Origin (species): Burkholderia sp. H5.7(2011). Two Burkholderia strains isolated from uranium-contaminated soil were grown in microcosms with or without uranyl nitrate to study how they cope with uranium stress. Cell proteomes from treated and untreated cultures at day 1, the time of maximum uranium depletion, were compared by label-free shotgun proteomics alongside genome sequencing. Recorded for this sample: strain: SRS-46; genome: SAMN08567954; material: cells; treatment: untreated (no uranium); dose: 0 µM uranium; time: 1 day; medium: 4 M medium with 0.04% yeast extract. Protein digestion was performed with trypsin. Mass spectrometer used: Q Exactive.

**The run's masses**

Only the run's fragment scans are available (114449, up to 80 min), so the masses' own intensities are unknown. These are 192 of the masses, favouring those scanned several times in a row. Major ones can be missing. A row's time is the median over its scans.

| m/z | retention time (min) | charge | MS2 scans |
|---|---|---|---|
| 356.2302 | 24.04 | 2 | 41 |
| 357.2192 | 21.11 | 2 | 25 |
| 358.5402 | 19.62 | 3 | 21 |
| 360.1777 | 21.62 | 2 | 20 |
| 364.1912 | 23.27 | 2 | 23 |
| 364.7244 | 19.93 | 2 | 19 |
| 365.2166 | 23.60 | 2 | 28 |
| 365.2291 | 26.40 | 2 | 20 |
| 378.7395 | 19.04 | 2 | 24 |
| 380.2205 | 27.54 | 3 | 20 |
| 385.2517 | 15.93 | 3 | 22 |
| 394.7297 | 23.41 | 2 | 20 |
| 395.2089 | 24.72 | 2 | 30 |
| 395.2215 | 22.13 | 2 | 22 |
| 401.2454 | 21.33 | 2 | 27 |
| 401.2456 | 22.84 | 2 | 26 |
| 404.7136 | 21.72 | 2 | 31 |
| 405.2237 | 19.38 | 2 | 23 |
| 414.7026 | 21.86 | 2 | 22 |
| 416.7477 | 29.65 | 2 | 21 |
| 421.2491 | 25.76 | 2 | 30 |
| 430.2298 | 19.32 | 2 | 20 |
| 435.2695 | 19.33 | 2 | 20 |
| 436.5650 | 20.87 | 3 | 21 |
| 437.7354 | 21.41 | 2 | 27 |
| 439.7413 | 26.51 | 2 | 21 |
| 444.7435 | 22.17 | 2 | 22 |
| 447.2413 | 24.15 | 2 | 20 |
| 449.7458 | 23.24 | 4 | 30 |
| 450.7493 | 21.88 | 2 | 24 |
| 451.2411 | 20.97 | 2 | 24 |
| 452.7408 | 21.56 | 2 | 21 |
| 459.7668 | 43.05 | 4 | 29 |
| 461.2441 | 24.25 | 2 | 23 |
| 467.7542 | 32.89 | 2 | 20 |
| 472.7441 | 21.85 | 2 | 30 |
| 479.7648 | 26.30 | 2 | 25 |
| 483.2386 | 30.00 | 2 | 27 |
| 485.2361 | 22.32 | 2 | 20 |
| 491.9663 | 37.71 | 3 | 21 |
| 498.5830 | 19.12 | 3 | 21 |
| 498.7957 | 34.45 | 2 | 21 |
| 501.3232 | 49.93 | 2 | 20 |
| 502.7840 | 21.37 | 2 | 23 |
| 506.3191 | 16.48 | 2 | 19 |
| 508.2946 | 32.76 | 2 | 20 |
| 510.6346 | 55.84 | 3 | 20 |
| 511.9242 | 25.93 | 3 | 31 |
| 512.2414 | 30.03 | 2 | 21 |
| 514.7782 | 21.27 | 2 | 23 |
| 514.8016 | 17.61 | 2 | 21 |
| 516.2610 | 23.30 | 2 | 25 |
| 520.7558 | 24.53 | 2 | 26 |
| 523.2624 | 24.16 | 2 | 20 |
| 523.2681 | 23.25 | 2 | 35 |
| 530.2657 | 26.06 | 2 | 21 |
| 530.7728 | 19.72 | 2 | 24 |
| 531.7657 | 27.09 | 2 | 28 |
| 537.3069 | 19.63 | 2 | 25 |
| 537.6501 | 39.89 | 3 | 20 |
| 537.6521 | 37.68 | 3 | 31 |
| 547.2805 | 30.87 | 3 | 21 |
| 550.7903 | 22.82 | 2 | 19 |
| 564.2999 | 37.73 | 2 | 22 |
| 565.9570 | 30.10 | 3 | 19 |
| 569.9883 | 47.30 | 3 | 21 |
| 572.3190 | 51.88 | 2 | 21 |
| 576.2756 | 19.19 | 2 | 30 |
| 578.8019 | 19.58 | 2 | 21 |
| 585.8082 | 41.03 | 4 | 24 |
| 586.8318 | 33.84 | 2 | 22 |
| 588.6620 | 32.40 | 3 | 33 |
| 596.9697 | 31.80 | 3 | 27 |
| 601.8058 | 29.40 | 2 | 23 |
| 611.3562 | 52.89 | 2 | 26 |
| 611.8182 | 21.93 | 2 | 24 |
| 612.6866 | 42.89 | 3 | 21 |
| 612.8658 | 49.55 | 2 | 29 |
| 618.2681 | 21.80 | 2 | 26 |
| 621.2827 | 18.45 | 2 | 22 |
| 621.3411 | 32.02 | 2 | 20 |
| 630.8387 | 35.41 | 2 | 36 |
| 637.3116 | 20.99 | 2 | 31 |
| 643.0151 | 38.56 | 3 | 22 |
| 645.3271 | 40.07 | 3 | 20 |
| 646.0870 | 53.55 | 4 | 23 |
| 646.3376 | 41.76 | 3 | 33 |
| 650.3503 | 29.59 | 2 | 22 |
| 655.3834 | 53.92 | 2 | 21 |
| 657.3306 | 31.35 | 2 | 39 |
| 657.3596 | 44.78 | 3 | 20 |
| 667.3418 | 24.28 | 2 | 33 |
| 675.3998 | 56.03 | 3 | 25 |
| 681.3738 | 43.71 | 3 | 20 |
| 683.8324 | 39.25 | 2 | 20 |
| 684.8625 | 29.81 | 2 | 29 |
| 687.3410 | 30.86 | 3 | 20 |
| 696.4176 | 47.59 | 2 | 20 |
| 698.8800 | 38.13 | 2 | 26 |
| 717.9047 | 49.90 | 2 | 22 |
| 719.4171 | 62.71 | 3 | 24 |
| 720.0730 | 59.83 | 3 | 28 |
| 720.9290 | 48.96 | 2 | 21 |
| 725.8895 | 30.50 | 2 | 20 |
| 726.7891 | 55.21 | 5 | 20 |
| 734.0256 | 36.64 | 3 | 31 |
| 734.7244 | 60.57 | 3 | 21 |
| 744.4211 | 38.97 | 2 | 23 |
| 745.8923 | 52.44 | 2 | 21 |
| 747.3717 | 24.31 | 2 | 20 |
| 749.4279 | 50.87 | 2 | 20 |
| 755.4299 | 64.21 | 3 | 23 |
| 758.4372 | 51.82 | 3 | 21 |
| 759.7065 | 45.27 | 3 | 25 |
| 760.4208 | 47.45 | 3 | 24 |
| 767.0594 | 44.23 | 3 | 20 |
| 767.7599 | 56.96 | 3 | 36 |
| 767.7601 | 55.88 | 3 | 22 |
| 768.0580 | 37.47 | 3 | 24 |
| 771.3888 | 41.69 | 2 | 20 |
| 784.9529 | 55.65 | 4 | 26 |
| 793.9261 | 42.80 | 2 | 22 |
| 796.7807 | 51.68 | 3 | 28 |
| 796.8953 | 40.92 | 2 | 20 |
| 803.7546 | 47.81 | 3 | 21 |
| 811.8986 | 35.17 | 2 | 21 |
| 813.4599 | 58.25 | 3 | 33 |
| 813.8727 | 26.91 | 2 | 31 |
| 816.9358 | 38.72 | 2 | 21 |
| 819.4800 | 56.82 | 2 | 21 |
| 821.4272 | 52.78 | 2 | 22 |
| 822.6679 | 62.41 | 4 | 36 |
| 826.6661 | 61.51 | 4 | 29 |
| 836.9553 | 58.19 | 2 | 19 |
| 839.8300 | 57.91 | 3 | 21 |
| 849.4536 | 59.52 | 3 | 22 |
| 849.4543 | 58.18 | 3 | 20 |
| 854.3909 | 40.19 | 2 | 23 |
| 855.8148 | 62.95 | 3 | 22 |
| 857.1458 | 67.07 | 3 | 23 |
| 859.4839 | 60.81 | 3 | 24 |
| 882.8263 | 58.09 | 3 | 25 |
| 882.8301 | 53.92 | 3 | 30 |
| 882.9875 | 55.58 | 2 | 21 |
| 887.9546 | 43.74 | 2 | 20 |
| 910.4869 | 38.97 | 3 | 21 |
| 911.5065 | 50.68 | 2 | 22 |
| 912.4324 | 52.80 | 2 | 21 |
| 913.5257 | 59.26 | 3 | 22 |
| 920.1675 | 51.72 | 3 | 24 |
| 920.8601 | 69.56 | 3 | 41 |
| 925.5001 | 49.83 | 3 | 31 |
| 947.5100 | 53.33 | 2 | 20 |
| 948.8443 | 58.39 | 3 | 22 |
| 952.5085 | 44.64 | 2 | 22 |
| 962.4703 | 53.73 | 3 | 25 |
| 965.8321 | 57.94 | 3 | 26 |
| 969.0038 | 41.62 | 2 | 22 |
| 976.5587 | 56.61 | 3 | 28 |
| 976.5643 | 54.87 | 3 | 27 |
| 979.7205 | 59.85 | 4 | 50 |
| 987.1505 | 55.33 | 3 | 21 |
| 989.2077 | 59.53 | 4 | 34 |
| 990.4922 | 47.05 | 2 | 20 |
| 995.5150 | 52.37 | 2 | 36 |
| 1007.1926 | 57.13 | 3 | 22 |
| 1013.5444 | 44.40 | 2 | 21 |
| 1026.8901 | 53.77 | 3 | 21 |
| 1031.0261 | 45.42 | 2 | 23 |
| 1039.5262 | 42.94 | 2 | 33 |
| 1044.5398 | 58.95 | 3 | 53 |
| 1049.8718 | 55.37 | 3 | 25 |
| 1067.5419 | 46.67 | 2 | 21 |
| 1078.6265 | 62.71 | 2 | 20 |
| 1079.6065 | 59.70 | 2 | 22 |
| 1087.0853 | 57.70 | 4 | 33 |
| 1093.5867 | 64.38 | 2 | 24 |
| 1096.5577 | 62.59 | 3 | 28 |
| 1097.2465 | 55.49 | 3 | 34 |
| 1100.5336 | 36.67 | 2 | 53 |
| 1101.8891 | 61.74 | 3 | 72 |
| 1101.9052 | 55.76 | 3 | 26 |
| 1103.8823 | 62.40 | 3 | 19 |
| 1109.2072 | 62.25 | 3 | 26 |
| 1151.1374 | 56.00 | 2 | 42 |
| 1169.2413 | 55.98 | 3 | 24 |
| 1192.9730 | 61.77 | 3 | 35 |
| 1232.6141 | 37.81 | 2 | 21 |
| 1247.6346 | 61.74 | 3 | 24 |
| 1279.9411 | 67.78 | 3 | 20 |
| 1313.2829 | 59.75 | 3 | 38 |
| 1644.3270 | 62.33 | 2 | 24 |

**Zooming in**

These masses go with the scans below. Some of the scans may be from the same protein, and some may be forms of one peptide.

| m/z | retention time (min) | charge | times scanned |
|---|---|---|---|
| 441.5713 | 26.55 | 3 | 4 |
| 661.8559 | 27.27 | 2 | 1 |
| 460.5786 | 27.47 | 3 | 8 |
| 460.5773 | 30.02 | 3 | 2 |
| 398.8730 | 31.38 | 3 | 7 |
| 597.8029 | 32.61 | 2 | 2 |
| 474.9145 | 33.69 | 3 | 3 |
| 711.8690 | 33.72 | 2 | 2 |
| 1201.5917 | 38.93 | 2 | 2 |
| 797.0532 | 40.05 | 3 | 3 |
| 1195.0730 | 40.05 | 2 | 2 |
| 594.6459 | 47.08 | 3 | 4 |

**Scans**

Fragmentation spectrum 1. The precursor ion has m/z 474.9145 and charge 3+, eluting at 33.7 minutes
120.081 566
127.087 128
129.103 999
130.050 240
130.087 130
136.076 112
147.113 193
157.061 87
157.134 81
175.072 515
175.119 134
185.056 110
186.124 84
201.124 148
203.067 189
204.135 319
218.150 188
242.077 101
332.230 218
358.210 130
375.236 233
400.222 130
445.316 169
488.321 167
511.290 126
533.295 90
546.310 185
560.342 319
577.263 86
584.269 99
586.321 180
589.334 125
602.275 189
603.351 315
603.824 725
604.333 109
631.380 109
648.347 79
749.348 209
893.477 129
Peptide: DSGVKDFADLK(carb)GK (tentative, 50%); DSGVK(carb)DFADLKGK (speculative, 20%)
Explained peaks (best match):
147.113: y1 +K
204.135: y2 +G
375.236: y3 +K(carb)
488.321: y4 +L
603.351: y5 +D
203.067: b2 +DS
602.275: b6
749.348: b7 +F
129.103: y1-H2O
130.087: y1-NH3
186.124: y2-H2O
358.210: y3-NH3
586.321: y5-NH3
185.056: b2-H2O
242.077: b3-H2O
584.269: b6-H2O
175.072: a2
400.222: internal DLK(carb)
120.081: immonium F

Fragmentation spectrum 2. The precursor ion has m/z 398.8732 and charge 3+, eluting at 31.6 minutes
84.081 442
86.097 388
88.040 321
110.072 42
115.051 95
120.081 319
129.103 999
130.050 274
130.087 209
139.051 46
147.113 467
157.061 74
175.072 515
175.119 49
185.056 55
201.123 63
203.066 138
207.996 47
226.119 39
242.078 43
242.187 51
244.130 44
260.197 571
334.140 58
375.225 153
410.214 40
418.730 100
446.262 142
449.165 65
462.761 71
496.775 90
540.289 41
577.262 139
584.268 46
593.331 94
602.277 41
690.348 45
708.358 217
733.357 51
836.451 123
Peptide: DSGVKDFADLK (firm, 99%)
Explained peaks:
147.113: y1 +K
260.197: y2 +L
375.225: y3 +D
446.262: y4 +A
593.331: y5 +F
708.358: y6 +D
836.451: y7 +K
418.730: y7(2+)
496.775: y9(2+) +GV
540.289: y10(2+) +S
203.066: b2 +DS
244.130: b5(2+) +GVK
602.277: b6 +D
129.103: y1-H2O
130.087: y1-NH3
242.187: y2-H2O
690.348: y6-H2O
410.214: y7-NH3(2+)
185.056: b2-H2O
242.078: b3-H2O
584.268: b6-H2O
88.040: a1
175.072: a2
334.140: internal DFA
449.165: internal DFAD
84.081: immonium K-NH3
86.097: immonium L/I
120.081: immonium F

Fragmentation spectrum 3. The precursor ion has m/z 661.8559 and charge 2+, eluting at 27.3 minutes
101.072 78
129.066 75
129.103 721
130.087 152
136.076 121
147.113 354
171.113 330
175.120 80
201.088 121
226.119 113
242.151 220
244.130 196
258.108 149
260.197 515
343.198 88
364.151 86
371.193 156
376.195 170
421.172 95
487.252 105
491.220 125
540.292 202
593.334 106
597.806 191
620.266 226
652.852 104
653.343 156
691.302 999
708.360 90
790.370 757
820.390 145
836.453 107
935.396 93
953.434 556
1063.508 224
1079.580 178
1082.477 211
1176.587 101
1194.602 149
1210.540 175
Against scan 2, the neutral mass is about 128.10 Da heavier. The peaks in common include that scan's y1, y2, y5, y6, y7 and y10(2+).
Peptide: KDSGVKDFADLK (firm, 99%)
Explained peaks:
147.113: y1 +K
260.197: y2 +L
593.334: y5 +FAD
708.360: y6 +D
836.453: y7 +K
1079.580: y10 +SGV
540.292: y10(2+)
1194.602: y11 +D
597.806: y11(2+)
244.130: b2 +KD
487.252: b5 +SGV
1063.508: b10
1176.587: b11 +L
129.103: y1-H2O
130.087: y1-NH3
226.119: b2-H2O
652.852: p-H2O(2+)
653.343: p-NH3(2+)
343.198: internal VKD
Probably mixed in: LGAEYVAEDNSR, charge 2, m/z 662.31; its peaks: b2 171.113, y1 175.120, b3 242.151, b4 371.193, y3 376.195, y4 491.220, y5 620.266, y6 691.302, y7 790.370, y8 953.434, y9 1082.477, y11 1210.540

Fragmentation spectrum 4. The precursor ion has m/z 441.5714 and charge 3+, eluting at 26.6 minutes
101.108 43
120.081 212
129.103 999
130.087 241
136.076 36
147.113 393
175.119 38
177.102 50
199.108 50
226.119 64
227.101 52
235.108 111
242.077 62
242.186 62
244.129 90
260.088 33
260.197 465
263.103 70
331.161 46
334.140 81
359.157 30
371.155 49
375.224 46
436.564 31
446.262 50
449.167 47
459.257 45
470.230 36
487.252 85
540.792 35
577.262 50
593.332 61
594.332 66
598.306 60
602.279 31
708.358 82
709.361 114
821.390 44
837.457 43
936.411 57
The same neutral mass as scan 3, at another charge. The peaks in common include scan 3's b2, b5, y1, y2, y5 and y6.
Peptide: KDSGVKDFADLK (firm, 99%)
Explained peaks:
147.113: y1 +K
260.197: y2 +L
375.224: y3 +D
446.262: y4 +A
593.332: y5 +F
708.358: y6 +D
244.129: b2 +KD
331.161: b3 +S
487.252: b5 +GV
129.103: y1-H2O
130.087: y1-NH3
242.186: y2-H2O
459.257: y8-H2O(2+)
226.119: b2-H2O
227.101: b2-NH3
371.155: b4-NH3
470.230: b5-NH3
101.108: a1
235.108: internal DF-CO
242.077: internal DSG-H2O
260.088: internal DSG
263.103: internal DF
334.140: internal DFA
359.157: internal DSGV
449.167: internal DFAD
120.081: immonium F

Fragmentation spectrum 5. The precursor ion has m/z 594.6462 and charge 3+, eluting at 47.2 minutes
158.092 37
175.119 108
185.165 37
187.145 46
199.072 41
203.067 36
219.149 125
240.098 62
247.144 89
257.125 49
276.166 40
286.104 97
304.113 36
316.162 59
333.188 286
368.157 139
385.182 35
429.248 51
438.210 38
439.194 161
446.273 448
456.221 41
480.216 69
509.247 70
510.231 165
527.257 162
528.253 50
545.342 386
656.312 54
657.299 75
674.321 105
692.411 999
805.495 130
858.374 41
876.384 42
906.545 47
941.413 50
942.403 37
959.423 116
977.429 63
Peptide: QQQAAFSDTIFVIGTR (firm, 99%)
Explained peaks:
175.119: y1 +R
276.166: y2 +T
333.188: y3 +G
446.273: y4 +I
545.342: y5 +V
692.411: y6 +F
805.495: y7 +I
906.545: y8 +T
257.125: b2 +QQ
385.182: b3 +Q
456.221: b4 +A
527.257: b5 +A
674.321: b6 +F
876.384: b8 +SD
977.429: b9 +T
158.092: y1-NH3
316.162: y3-NH3
429.248: y4-NH3
240.098: b2-NH3
368.157: b3-NH3
438.210: b4-H2O
439.194: b4-NH3
509.247: b5-H2O
510.231: b5-NH3
656.312: b6-H2O
657.299: b6-NH3
858.374: b8-H2O
959.423: b9-H2O
203.067: internal SD
219.149: internal FV-CO
247.144: internal FV
286.104: internal SDT-H2O
304.113: internal SDT

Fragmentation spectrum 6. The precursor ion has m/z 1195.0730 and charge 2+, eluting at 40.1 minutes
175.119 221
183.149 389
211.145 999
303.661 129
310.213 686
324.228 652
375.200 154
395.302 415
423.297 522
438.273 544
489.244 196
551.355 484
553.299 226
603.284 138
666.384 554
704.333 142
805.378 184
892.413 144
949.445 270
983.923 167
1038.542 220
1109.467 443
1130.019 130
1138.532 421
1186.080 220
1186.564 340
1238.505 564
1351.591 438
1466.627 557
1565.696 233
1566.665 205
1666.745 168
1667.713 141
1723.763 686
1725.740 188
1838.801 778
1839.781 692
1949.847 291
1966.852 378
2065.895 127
Peptide: IPLVQN(deam)GTVDIEC(cam)GSTTNNAER (firm, 99%)
Explained peaks:
175.119: y1 +R
375.200: y3 +AE
489.244: y4 +N
603.284: y5 +N
704.333: y6 +T
805.378: y7 +T
892.413: y8 +S
949.445: y9 +G
1109.467: y10 +C(cam)
1238.505: y11 +E
1351.591: y12 +I
1466.627: y13 +D
1565.696: y14 +V
1666.745: y15 +T
1723.763: y16 +G
1838.801: y17 +N(deam)
1966.852: y18 +Q
983.923: y18(2+)
2065.895: y19 +V
1138.532: y21(2+) +PL
211.145: b2 +IP
324.228: b3 +L
423.297: b4 +V
551.355: b5 +Q
666.384: b6 +N(deam)
1038.542: b10
1130.019: y21-NH3(2+)
183.149: a2
395.302: a4
1186.080: p-H2O(2+)
1186.564: p-NH3(2+)
310.213: internal PLV
438.273: internal PLVQ
553.299: internal PLVQN(deam)

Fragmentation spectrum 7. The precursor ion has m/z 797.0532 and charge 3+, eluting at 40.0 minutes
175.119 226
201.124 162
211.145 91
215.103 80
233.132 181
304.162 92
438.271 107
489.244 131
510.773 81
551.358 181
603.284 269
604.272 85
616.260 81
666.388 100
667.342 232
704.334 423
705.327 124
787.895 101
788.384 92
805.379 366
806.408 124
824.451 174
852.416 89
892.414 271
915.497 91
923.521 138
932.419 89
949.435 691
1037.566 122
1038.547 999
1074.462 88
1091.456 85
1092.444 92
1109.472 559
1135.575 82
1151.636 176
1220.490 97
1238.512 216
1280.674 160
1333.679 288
The same neutral mass as scan 6, at another charge and at about the same time. Recurring here: scan 6's y4, y5, y6, y7, y8, y9, y10 and y11.
Peptide: IPLVQN(deam)GTVDIEC(cam)GSTTNNAER (good, 95%)
Explained peaks:
175.119: y1 +R
304.162: y2 +E
489.244: y4 +NA
603.284: y5 +N
704.334: y6 +T
805.379: y7 +T
892.414: y8 +S
949.435: y9 +G
1109.472: y10 +C(cam)
1238.512: y11 +E
211.145: b2 +IP
551.358: b5 +LVQ
666.388: b6 +N(deam)
824.451: b8 +GT
923.521: b9 +V
1038.547: b10 +D
1151.636: b11 +I
1280.674: b12 +E
932.419: y9-NH3
1091.456: y10-H2O
1092.444: y10-NH3
1220.490: y11-H2O
201.124: internal TV
215.103: internal VD
438.271: internal PLVQ

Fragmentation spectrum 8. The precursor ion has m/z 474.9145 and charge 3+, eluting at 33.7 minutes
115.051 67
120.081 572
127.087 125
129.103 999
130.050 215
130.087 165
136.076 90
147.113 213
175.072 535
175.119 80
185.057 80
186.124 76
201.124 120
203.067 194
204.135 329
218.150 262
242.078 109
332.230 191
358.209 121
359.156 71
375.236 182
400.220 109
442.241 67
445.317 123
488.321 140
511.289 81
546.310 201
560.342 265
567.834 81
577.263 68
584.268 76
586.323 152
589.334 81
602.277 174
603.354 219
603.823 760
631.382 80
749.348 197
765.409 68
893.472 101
Against scan 2, the neutral mass is about 228.12 Da heavier. The peaks in common include that scan's b2, b6 and y1. Shifted by that mass: that scan's y2 to 488.321 (y4 here).
Peptide: DSGVKDFADLK(carb)GK (fair, 80%); DSGVK(carb)DFADLKGK (speculative, 10%)
Explained peaks (best match):
147.113: y1 +K
204.135: y2 +G
375.236: y3 +K(carb)
488.321: y4 +L
203.067: b2 +DS
359.156: b4 +GV
602.277: b6 +KD
749.348: b7 +F
129.103: y1-H2O
130.087: y1-NH3
186.124: y2-H2O
358.209: y3-NH3
586.323: y5-NH3
185.057: b2-H2O
242.078: b3-H2O
584.268: b6-H2O
175.072: a2
400.220: internal DLK(carb)
120.081: immonium F

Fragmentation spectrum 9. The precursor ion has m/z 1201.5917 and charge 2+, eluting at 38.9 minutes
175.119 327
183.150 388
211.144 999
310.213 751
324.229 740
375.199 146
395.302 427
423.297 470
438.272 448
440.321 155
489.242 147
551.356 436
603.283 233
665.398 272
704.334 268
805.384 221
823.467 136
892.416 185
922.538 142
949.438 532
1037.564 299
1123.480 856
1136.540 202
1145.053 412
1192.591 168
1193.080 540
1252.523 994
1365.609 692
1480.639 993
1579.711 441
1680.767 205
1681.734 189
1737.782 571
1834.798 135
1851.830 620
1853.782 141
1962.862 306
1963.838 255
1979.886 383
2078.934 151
Against scan 7, this peptide measures about 13.03 Da heavier. The peaks in common include scan 7's b5, y1, y4, y5, y6, y7, y8 and y9.
Peptide: IPLVQNGTVDIEC(pam)GSTTNNAER (good, 90%)
Explained peaks:
175.119: y1 +R
375.199: y3 +AE
489.242: y4 +N
603.283: y5 +N
704.334: y6 +T
805.384: y7 +T
892.416: y8 +S
949.438: y9 +G
1123.480: y10 +C(pam)
1252.523: y11 +E
1365.609: y12 +I
1480.639: y13 +D
1579.711: y14 +V
1680.767: y15 +T
1737.782: y16 +G
1851.830: y17 +N
1979.886: y18 +Q
2078.934: y19 +V
1145.053: y21(2+) +PL
211.144: b2 +IP
324.229: b3 +L
423.297: b4 +V
551.356: b5 +Q
665.398: b6 +N
823.467: b8 +GT
922.538: b9 +V
1037.564: b10 +D
1834.798: y17-NH3
1962.862: y18-NH3
1136.540: y21-NH3(2+)
183.150: a2
395.302: a4
1192.591: p-H2O(2+)
1193.080: p-NH3(2+)
310.213: internal PLV
438.272: internal PLVQ

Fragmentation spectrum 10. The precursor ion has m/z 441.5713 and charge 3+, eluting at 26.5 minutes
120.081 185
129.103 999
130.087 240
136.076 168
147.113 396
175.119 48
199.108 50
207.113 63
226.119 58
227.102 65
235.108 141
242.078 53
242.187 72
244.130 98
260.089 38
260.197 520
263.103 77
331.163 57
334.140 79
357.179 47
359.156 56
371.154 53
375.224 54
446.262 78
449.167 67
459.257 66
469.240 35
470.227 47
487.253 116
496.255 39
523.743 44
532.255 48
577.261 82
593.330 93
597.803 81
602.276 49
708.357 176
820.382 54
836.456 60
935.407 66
The same precursor as scan 4 and at about the same time. The peaks in common include that scan's b3, b5, y1, y2, y3, y4, y5 and y6.
Peptide: KDSGVKDFADLK (firm, 99%)
Explained peaks:
147.113: y1 +K
260.197: y2 +L
375.224: y3 +D
446.262: y4 +A
593.330: y5 +F
708.357: y6 +D
836.456: y7 +K
597.803: y11(2+)
244.130: b2 +KD
331.163: b3 +S
487.253: b5 +GV
532.255: b10(2+)
129.103: y1-H2O
130.087: y1-NH3
242.187: y2-H2O
459.257: y8-H2O(2+)
226.119: b2-H2O
227.102: b2-NH3
371.154: b4-NH3
469.240: b5-H2O
470.227: b5-NH3
357.179: b7-NH3(2+)
523.743: b10-NH3(2+)
235.108: internal DF-CO
242.078: internal DSG-H2O
260.089: internal DSG
263.103: internal DF
334.140: internal DFA
359.156: internal DSGV
449.167: internal DFAD
120.081: immonium F

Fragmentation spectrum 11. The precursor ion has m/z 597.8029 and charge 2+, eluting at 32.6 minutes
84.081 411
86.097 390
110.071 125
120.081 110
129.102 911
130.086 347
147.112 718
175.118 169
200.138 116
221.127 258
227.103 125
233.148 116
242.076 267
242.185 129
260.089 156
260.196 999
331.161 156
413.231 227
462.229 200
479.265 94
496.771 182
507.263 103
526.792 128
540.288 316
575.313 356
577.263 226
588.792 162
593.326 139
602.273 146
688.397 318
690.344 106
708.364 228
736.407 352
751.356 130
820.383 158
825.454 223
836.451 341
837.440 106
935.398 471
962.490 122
Same neutral mass as scan 2, at another charge. Recurring here: scan 2's b6, y1, y2, y5, y6, y7, y9(2+) and y10(2+).
Peptide: DSGVKDFADLK (firm, 99%)
Explained peaks:
147.112: y1 +K
260.196: y2 +L
593.326: y5 +FAD
708.364: y6 +D
836.451: y7 +K
496.771: y9(2+) +GV
540.288: y10(2+) +S
260.089: b3 +DSG
602.273: b6 +VKD
820.383: b8 +FA
935.398: b9 +D
129.102: y1-H2O
130.086: y1-NH3
242.185: y2-H2O
575.313: y5-H2O
690.344: y6-H2O
242.076: b3-H2O
588.792: p-H2O(2+)
84.081: immonium K-NH3
86.097: immonium L/I
120.081: immonium F
Probably mixed in: AAGGLHIIGTER, charge 2, m/z 597.83; its peaks: y1 175.118, y4 462.229, b6 507.263, y6 688.397, y7 825.454

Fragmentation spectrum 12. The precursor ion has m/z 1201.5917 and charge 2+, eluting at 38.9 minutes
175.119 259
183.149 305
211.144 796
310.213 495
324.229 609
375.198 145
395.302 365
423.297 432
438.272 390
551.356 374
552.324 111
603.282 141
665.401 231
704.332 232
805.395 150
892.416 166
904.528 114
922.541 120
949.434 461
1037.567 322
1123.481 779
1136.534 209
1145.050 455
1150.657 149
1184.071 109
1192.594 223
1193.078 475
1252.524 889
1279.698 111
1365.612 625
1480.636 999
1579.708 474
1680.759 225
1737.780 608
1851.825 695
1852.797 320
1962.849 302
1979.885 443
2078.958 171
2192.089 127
Same precursor as scan 9 and at about the same time. Recurring here: scan 9's y13, y14, y15, y16, y17, y18, y19 and y21(2+).
Peptide: IPLVQNGTVDIEC(pam)GSTTNNAER (good, 90%)
Explained peaks:
175.119: y1 +R
375.198: y3 +AE
603.282: y5 +NN
704.332: y6 +T
805.395: y7 +T
892.416: y8 +S
949.434: y9 +G
1123.481: y10 +C(pam)
1252.524: y11 +E
1365.612: y12 +I
1480.636: y13 +D
1579.708: y14 +V
1680.759: y15 +T
1737.780: y16 +G
1851.825: y17 +N
1979.885: y18 +Q
2078.958: y19 +V
1145.050: y21(2+) +PL
211.144: b2 +IP
324.229: b3 +L
423.297: b4 +V
551.356: b5 +Q
665.401: b6 +N
922.541: b9 +GTV
1037.567: b10 +D
1150.657: b11 +I
1279.698: b12 +E
1962.849: y18-NH3
1136.534: y21-NH3(2+)
904.528: b9-H2O
183.149: a2
395.302: a4
1192.594: p-H2O(2+)
1193.078: p-NH3(2+)
310.213: internal PLV
438.272: internal PLVQ

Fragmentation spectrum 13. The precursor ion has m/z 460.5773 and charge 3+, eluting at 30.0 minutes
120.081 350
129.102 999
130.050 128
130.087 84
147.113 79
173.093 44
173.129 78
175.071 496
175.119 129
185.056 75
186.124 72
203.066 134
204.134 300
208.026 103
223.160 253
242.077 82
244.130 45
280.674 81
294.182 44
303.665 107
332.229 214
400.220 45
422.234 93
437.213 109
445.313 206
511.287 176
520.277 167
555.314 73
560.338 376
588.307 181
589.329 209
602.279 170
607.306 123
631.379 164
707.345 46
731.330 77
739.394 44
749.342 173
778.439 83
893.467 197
Relative to scan 2, the neutral mass is about 185.11 Da heavier. The peaks in common include scan 2's b2, b5(2+), b6 and y1. Shifted by that mass: scan 2's y2 to 445.313 (y4 here), y3 to 560.338 (y5 here), y4 to 631.379 (y6 here), y5 to 778.439 (y7 here), y6 to 893.467 (y8 here).
Peptide: DSGVKDFADLKGK (firm, 99%)
Explained peaks:
147.113: y1 +K
204.134: y2 +G
332.229: y3 +K
445.313: y4 +L
223.160: y4(2+)
560.338: y5 +D
280.674: y5(2+)
631.379: y6 +A
778.439: y7 +F
893.467: y8 +D
511.287: y9(2+) +K
589.329: y11(2+) +GV
422.234: y12(3+) +S
203.066: b2 +DS
244.130: b5(2+) +GVK
602.279: b6 +D
749.342: b7 +F
129.102: y1-H2O
130.087: y1-NH3
186.124: y2-H2O
185.056: b2-H2O
242.077: b3-H2O
731.330: b7-H2O
175.071: a2
400.220: internal GVKD
120.081: immonium F

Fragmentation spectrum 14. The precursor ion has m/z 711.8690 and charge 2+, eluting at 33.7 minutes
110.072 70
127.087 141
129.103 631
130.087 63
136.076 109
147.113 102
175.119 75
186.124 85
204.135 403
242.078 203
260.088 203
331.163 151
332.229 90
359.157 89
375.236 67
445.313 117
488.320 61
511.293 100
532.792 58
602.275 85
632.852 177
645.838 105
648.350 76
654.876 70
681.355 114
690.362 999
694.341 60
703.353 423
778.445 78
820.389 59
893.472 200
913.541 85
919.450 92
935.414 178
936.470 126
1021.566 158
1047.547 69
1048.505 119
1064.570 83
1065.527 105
Against scan 13, the neutral mass is about 43.01 Da heavier. The peaks in common include that scan's b6, y1 and y2. Moved by the same mass, divided by the ion's charge: scan 13's y3 to 375.236, y4 to 488.320, y9(2+) to 532.792.
Peptide: DSGVKDFADLK(carb)GK (good, 90%)
Explained peaks:
147.113: y1 +K
204.135: y2 +G
375.236: y3 +K(carb)
488.320: y4 +L
1064.570: y9
532.792: y9(2+)
260.088: b3 +DSG
359.157: b4 +V
602.275: b6 +KD
820.389: b8 +FA
935.414: b9 +D
1048.505: b10 +L
129.103: y1-H2O
130.087: y1-NH3
186.124: y2-H2O
919.450: y8-NH3
1047.547: y9-NH3
645.838: y12-NH3(2+)
242.078: b3-H2O
331.163: a4
703.353: p-NH3(2+)

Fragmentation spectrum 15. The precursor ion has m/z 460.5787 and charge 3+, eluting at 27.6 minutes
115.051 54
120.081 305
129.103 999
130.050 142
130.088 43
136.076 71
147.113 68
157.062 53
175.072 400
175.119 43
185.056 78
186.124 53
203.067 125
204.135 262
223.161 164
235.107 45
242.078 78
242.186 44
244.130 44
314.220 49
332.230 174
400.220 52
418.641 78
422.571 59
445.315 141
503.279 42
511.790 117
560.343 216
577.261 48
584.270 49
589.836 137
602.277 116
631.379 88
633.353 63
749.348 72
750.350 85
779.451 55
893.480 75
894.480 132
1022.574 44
Same precursor as scan 13, but 2 min earlier. Shared peaks include that scan's y1, y2, y3, y4, y4(2+), y5, y6 and y8.
Peptide: DSGVKDFADLKGK (firm, 99%)
Explained peaks:
147.113: y1 +K
204.135: y2 +G
332.230: y3 +K
445.315: y4 +L
223.161: y4(2+)
560.343: y5 +D
631.379: y6 +A
893.480: y8 +DF
203.067: b2 +DS
244.130: b5(2+) +GVK
602.277: b6 +D
749.348: b7 +F
129.103: y1-H2O
130.088: y1-NH3
186.124: y2-H2O
314.220: y3-H2O
185.056: b2-H2O
242.078: b3-H2O
584.270: b6-H2O
175.072: a2
242.186: internal LK
400.220: internal GVKD
120.081: immonium F

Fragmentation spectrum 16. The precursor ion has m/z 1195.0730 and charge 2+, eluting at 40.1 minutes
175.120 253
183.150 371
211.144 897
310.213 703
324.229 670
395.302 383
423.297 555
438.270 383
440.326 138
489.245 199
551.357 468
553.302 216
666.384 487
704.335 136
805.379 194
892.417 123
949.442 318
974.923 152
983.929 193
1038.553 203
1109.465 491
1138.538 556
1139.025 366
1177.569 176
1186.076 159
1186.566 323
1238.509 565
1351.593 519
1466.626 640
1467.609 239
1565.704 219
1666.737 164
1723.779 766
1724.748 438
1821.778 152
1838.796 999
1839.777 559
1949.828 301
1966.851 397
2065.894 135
The same precursor as scan 6 and at about the same time. Shared peaks include that scan's y14, y15, y16, y17, y18, y18(2+), y19 and y21(2+).
Peptide: IPLVQN(deam)GTVDIEC(cam)GSTTNNAER (good, 95%)
Explained peaks:
175.120: y1 +R
489.245: y4 +NAE
704.335: y6 +TN
805.379: y7 +T
892.417: y8 +S
949.442: y9 +G
1109.465: y10 +C(cam)
1238.509: y11 +E
1351.593: y12 +I
1466.626: y13 +D
1565.704: y14 +V
1666.737: y15 +T
1723.779: y16 +G
1838.796: y17 +N(deam)
1966.851: y18 +Q
983.929: y18(2+)
2065.894: y19 +V
1138.538: y21(2+) +PL
211.144: b2 +IP
324.229: b3 +L
423.297: b4 +V
551.357: b5 +Q
666.384: b6 +N(deam)
1038.553: b10
1821.778: y17-NH3
1949.828: y18-NH3
974.923: y18-H2O(2+)
183.150: a2
395.302: a4
1186.076: p-H2O(2+)
1186.566: p-NH3(2+)
310.213: internal PLV
438.270: internal PLVQ
553.302: internal PLVQN(deam)

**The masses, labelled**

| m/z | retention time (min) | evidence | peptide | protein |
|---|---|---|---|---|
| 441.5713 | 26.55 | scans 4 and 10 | KDSGVKDFADLK | ABC transporter (A0A103QP50) |
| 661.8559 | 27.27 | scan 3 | KDSGVKDFADLK | ABC transporter (A0A103QP50) |
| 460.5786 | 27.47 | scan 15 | DSGVKDFADLKGK | ABC transporter (A0A103QP50) |
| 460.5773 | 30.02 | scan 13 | DSGVKDFADLKGK | ABC transporter (A0A103QP50) |
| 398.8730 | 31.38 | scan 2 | DSGVKDFADLK | ABC transporter (A0A103QP50) |
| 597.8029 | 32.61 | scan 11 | DSGVKDFADLK | ABC transporter (A0A103QP50) |
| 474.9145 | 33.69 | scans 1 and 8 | DSGVKDFADLK(carb)GK (site uncertain) | ABC transporter (A0A103QP50) |
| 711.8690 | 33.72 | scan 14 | DSGVKDFADLK(carb)GK | ABC transporter (A0A103QP50) |
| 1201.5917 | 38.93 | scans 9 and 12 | IPLVQNGTVDIEC(pam)GSTTNNAER | ABC transporter (A0A103QP50) |
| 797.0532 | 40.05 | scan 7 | IPLVQN(deam)GTVDIEC(cam)GSTTNNAER | ABC transporter (A0A103QP50) |
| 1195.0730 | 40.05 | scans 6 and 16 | IPLVQN(deam)GTVDIEC(cam)GSTTNNAER | ABC transporter (A0A103QP50) |
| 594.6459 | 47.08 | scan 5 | QQQAAFSDTIFVIGTR | ABC transporter (A0A103QP50) |

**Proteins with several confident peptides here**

- Scans 2, 3, 4, 5, 6, 7, 8, 9, 10, 11, 12, 13, 14, 15 and 16: 5 peptides of ABC transporter (WJ33_09160, A0A103QP50, Burkholderia ubonensis). These scans cover residues 94-131 and 136-149 of its 297 residues. Scan 1 may belong here too.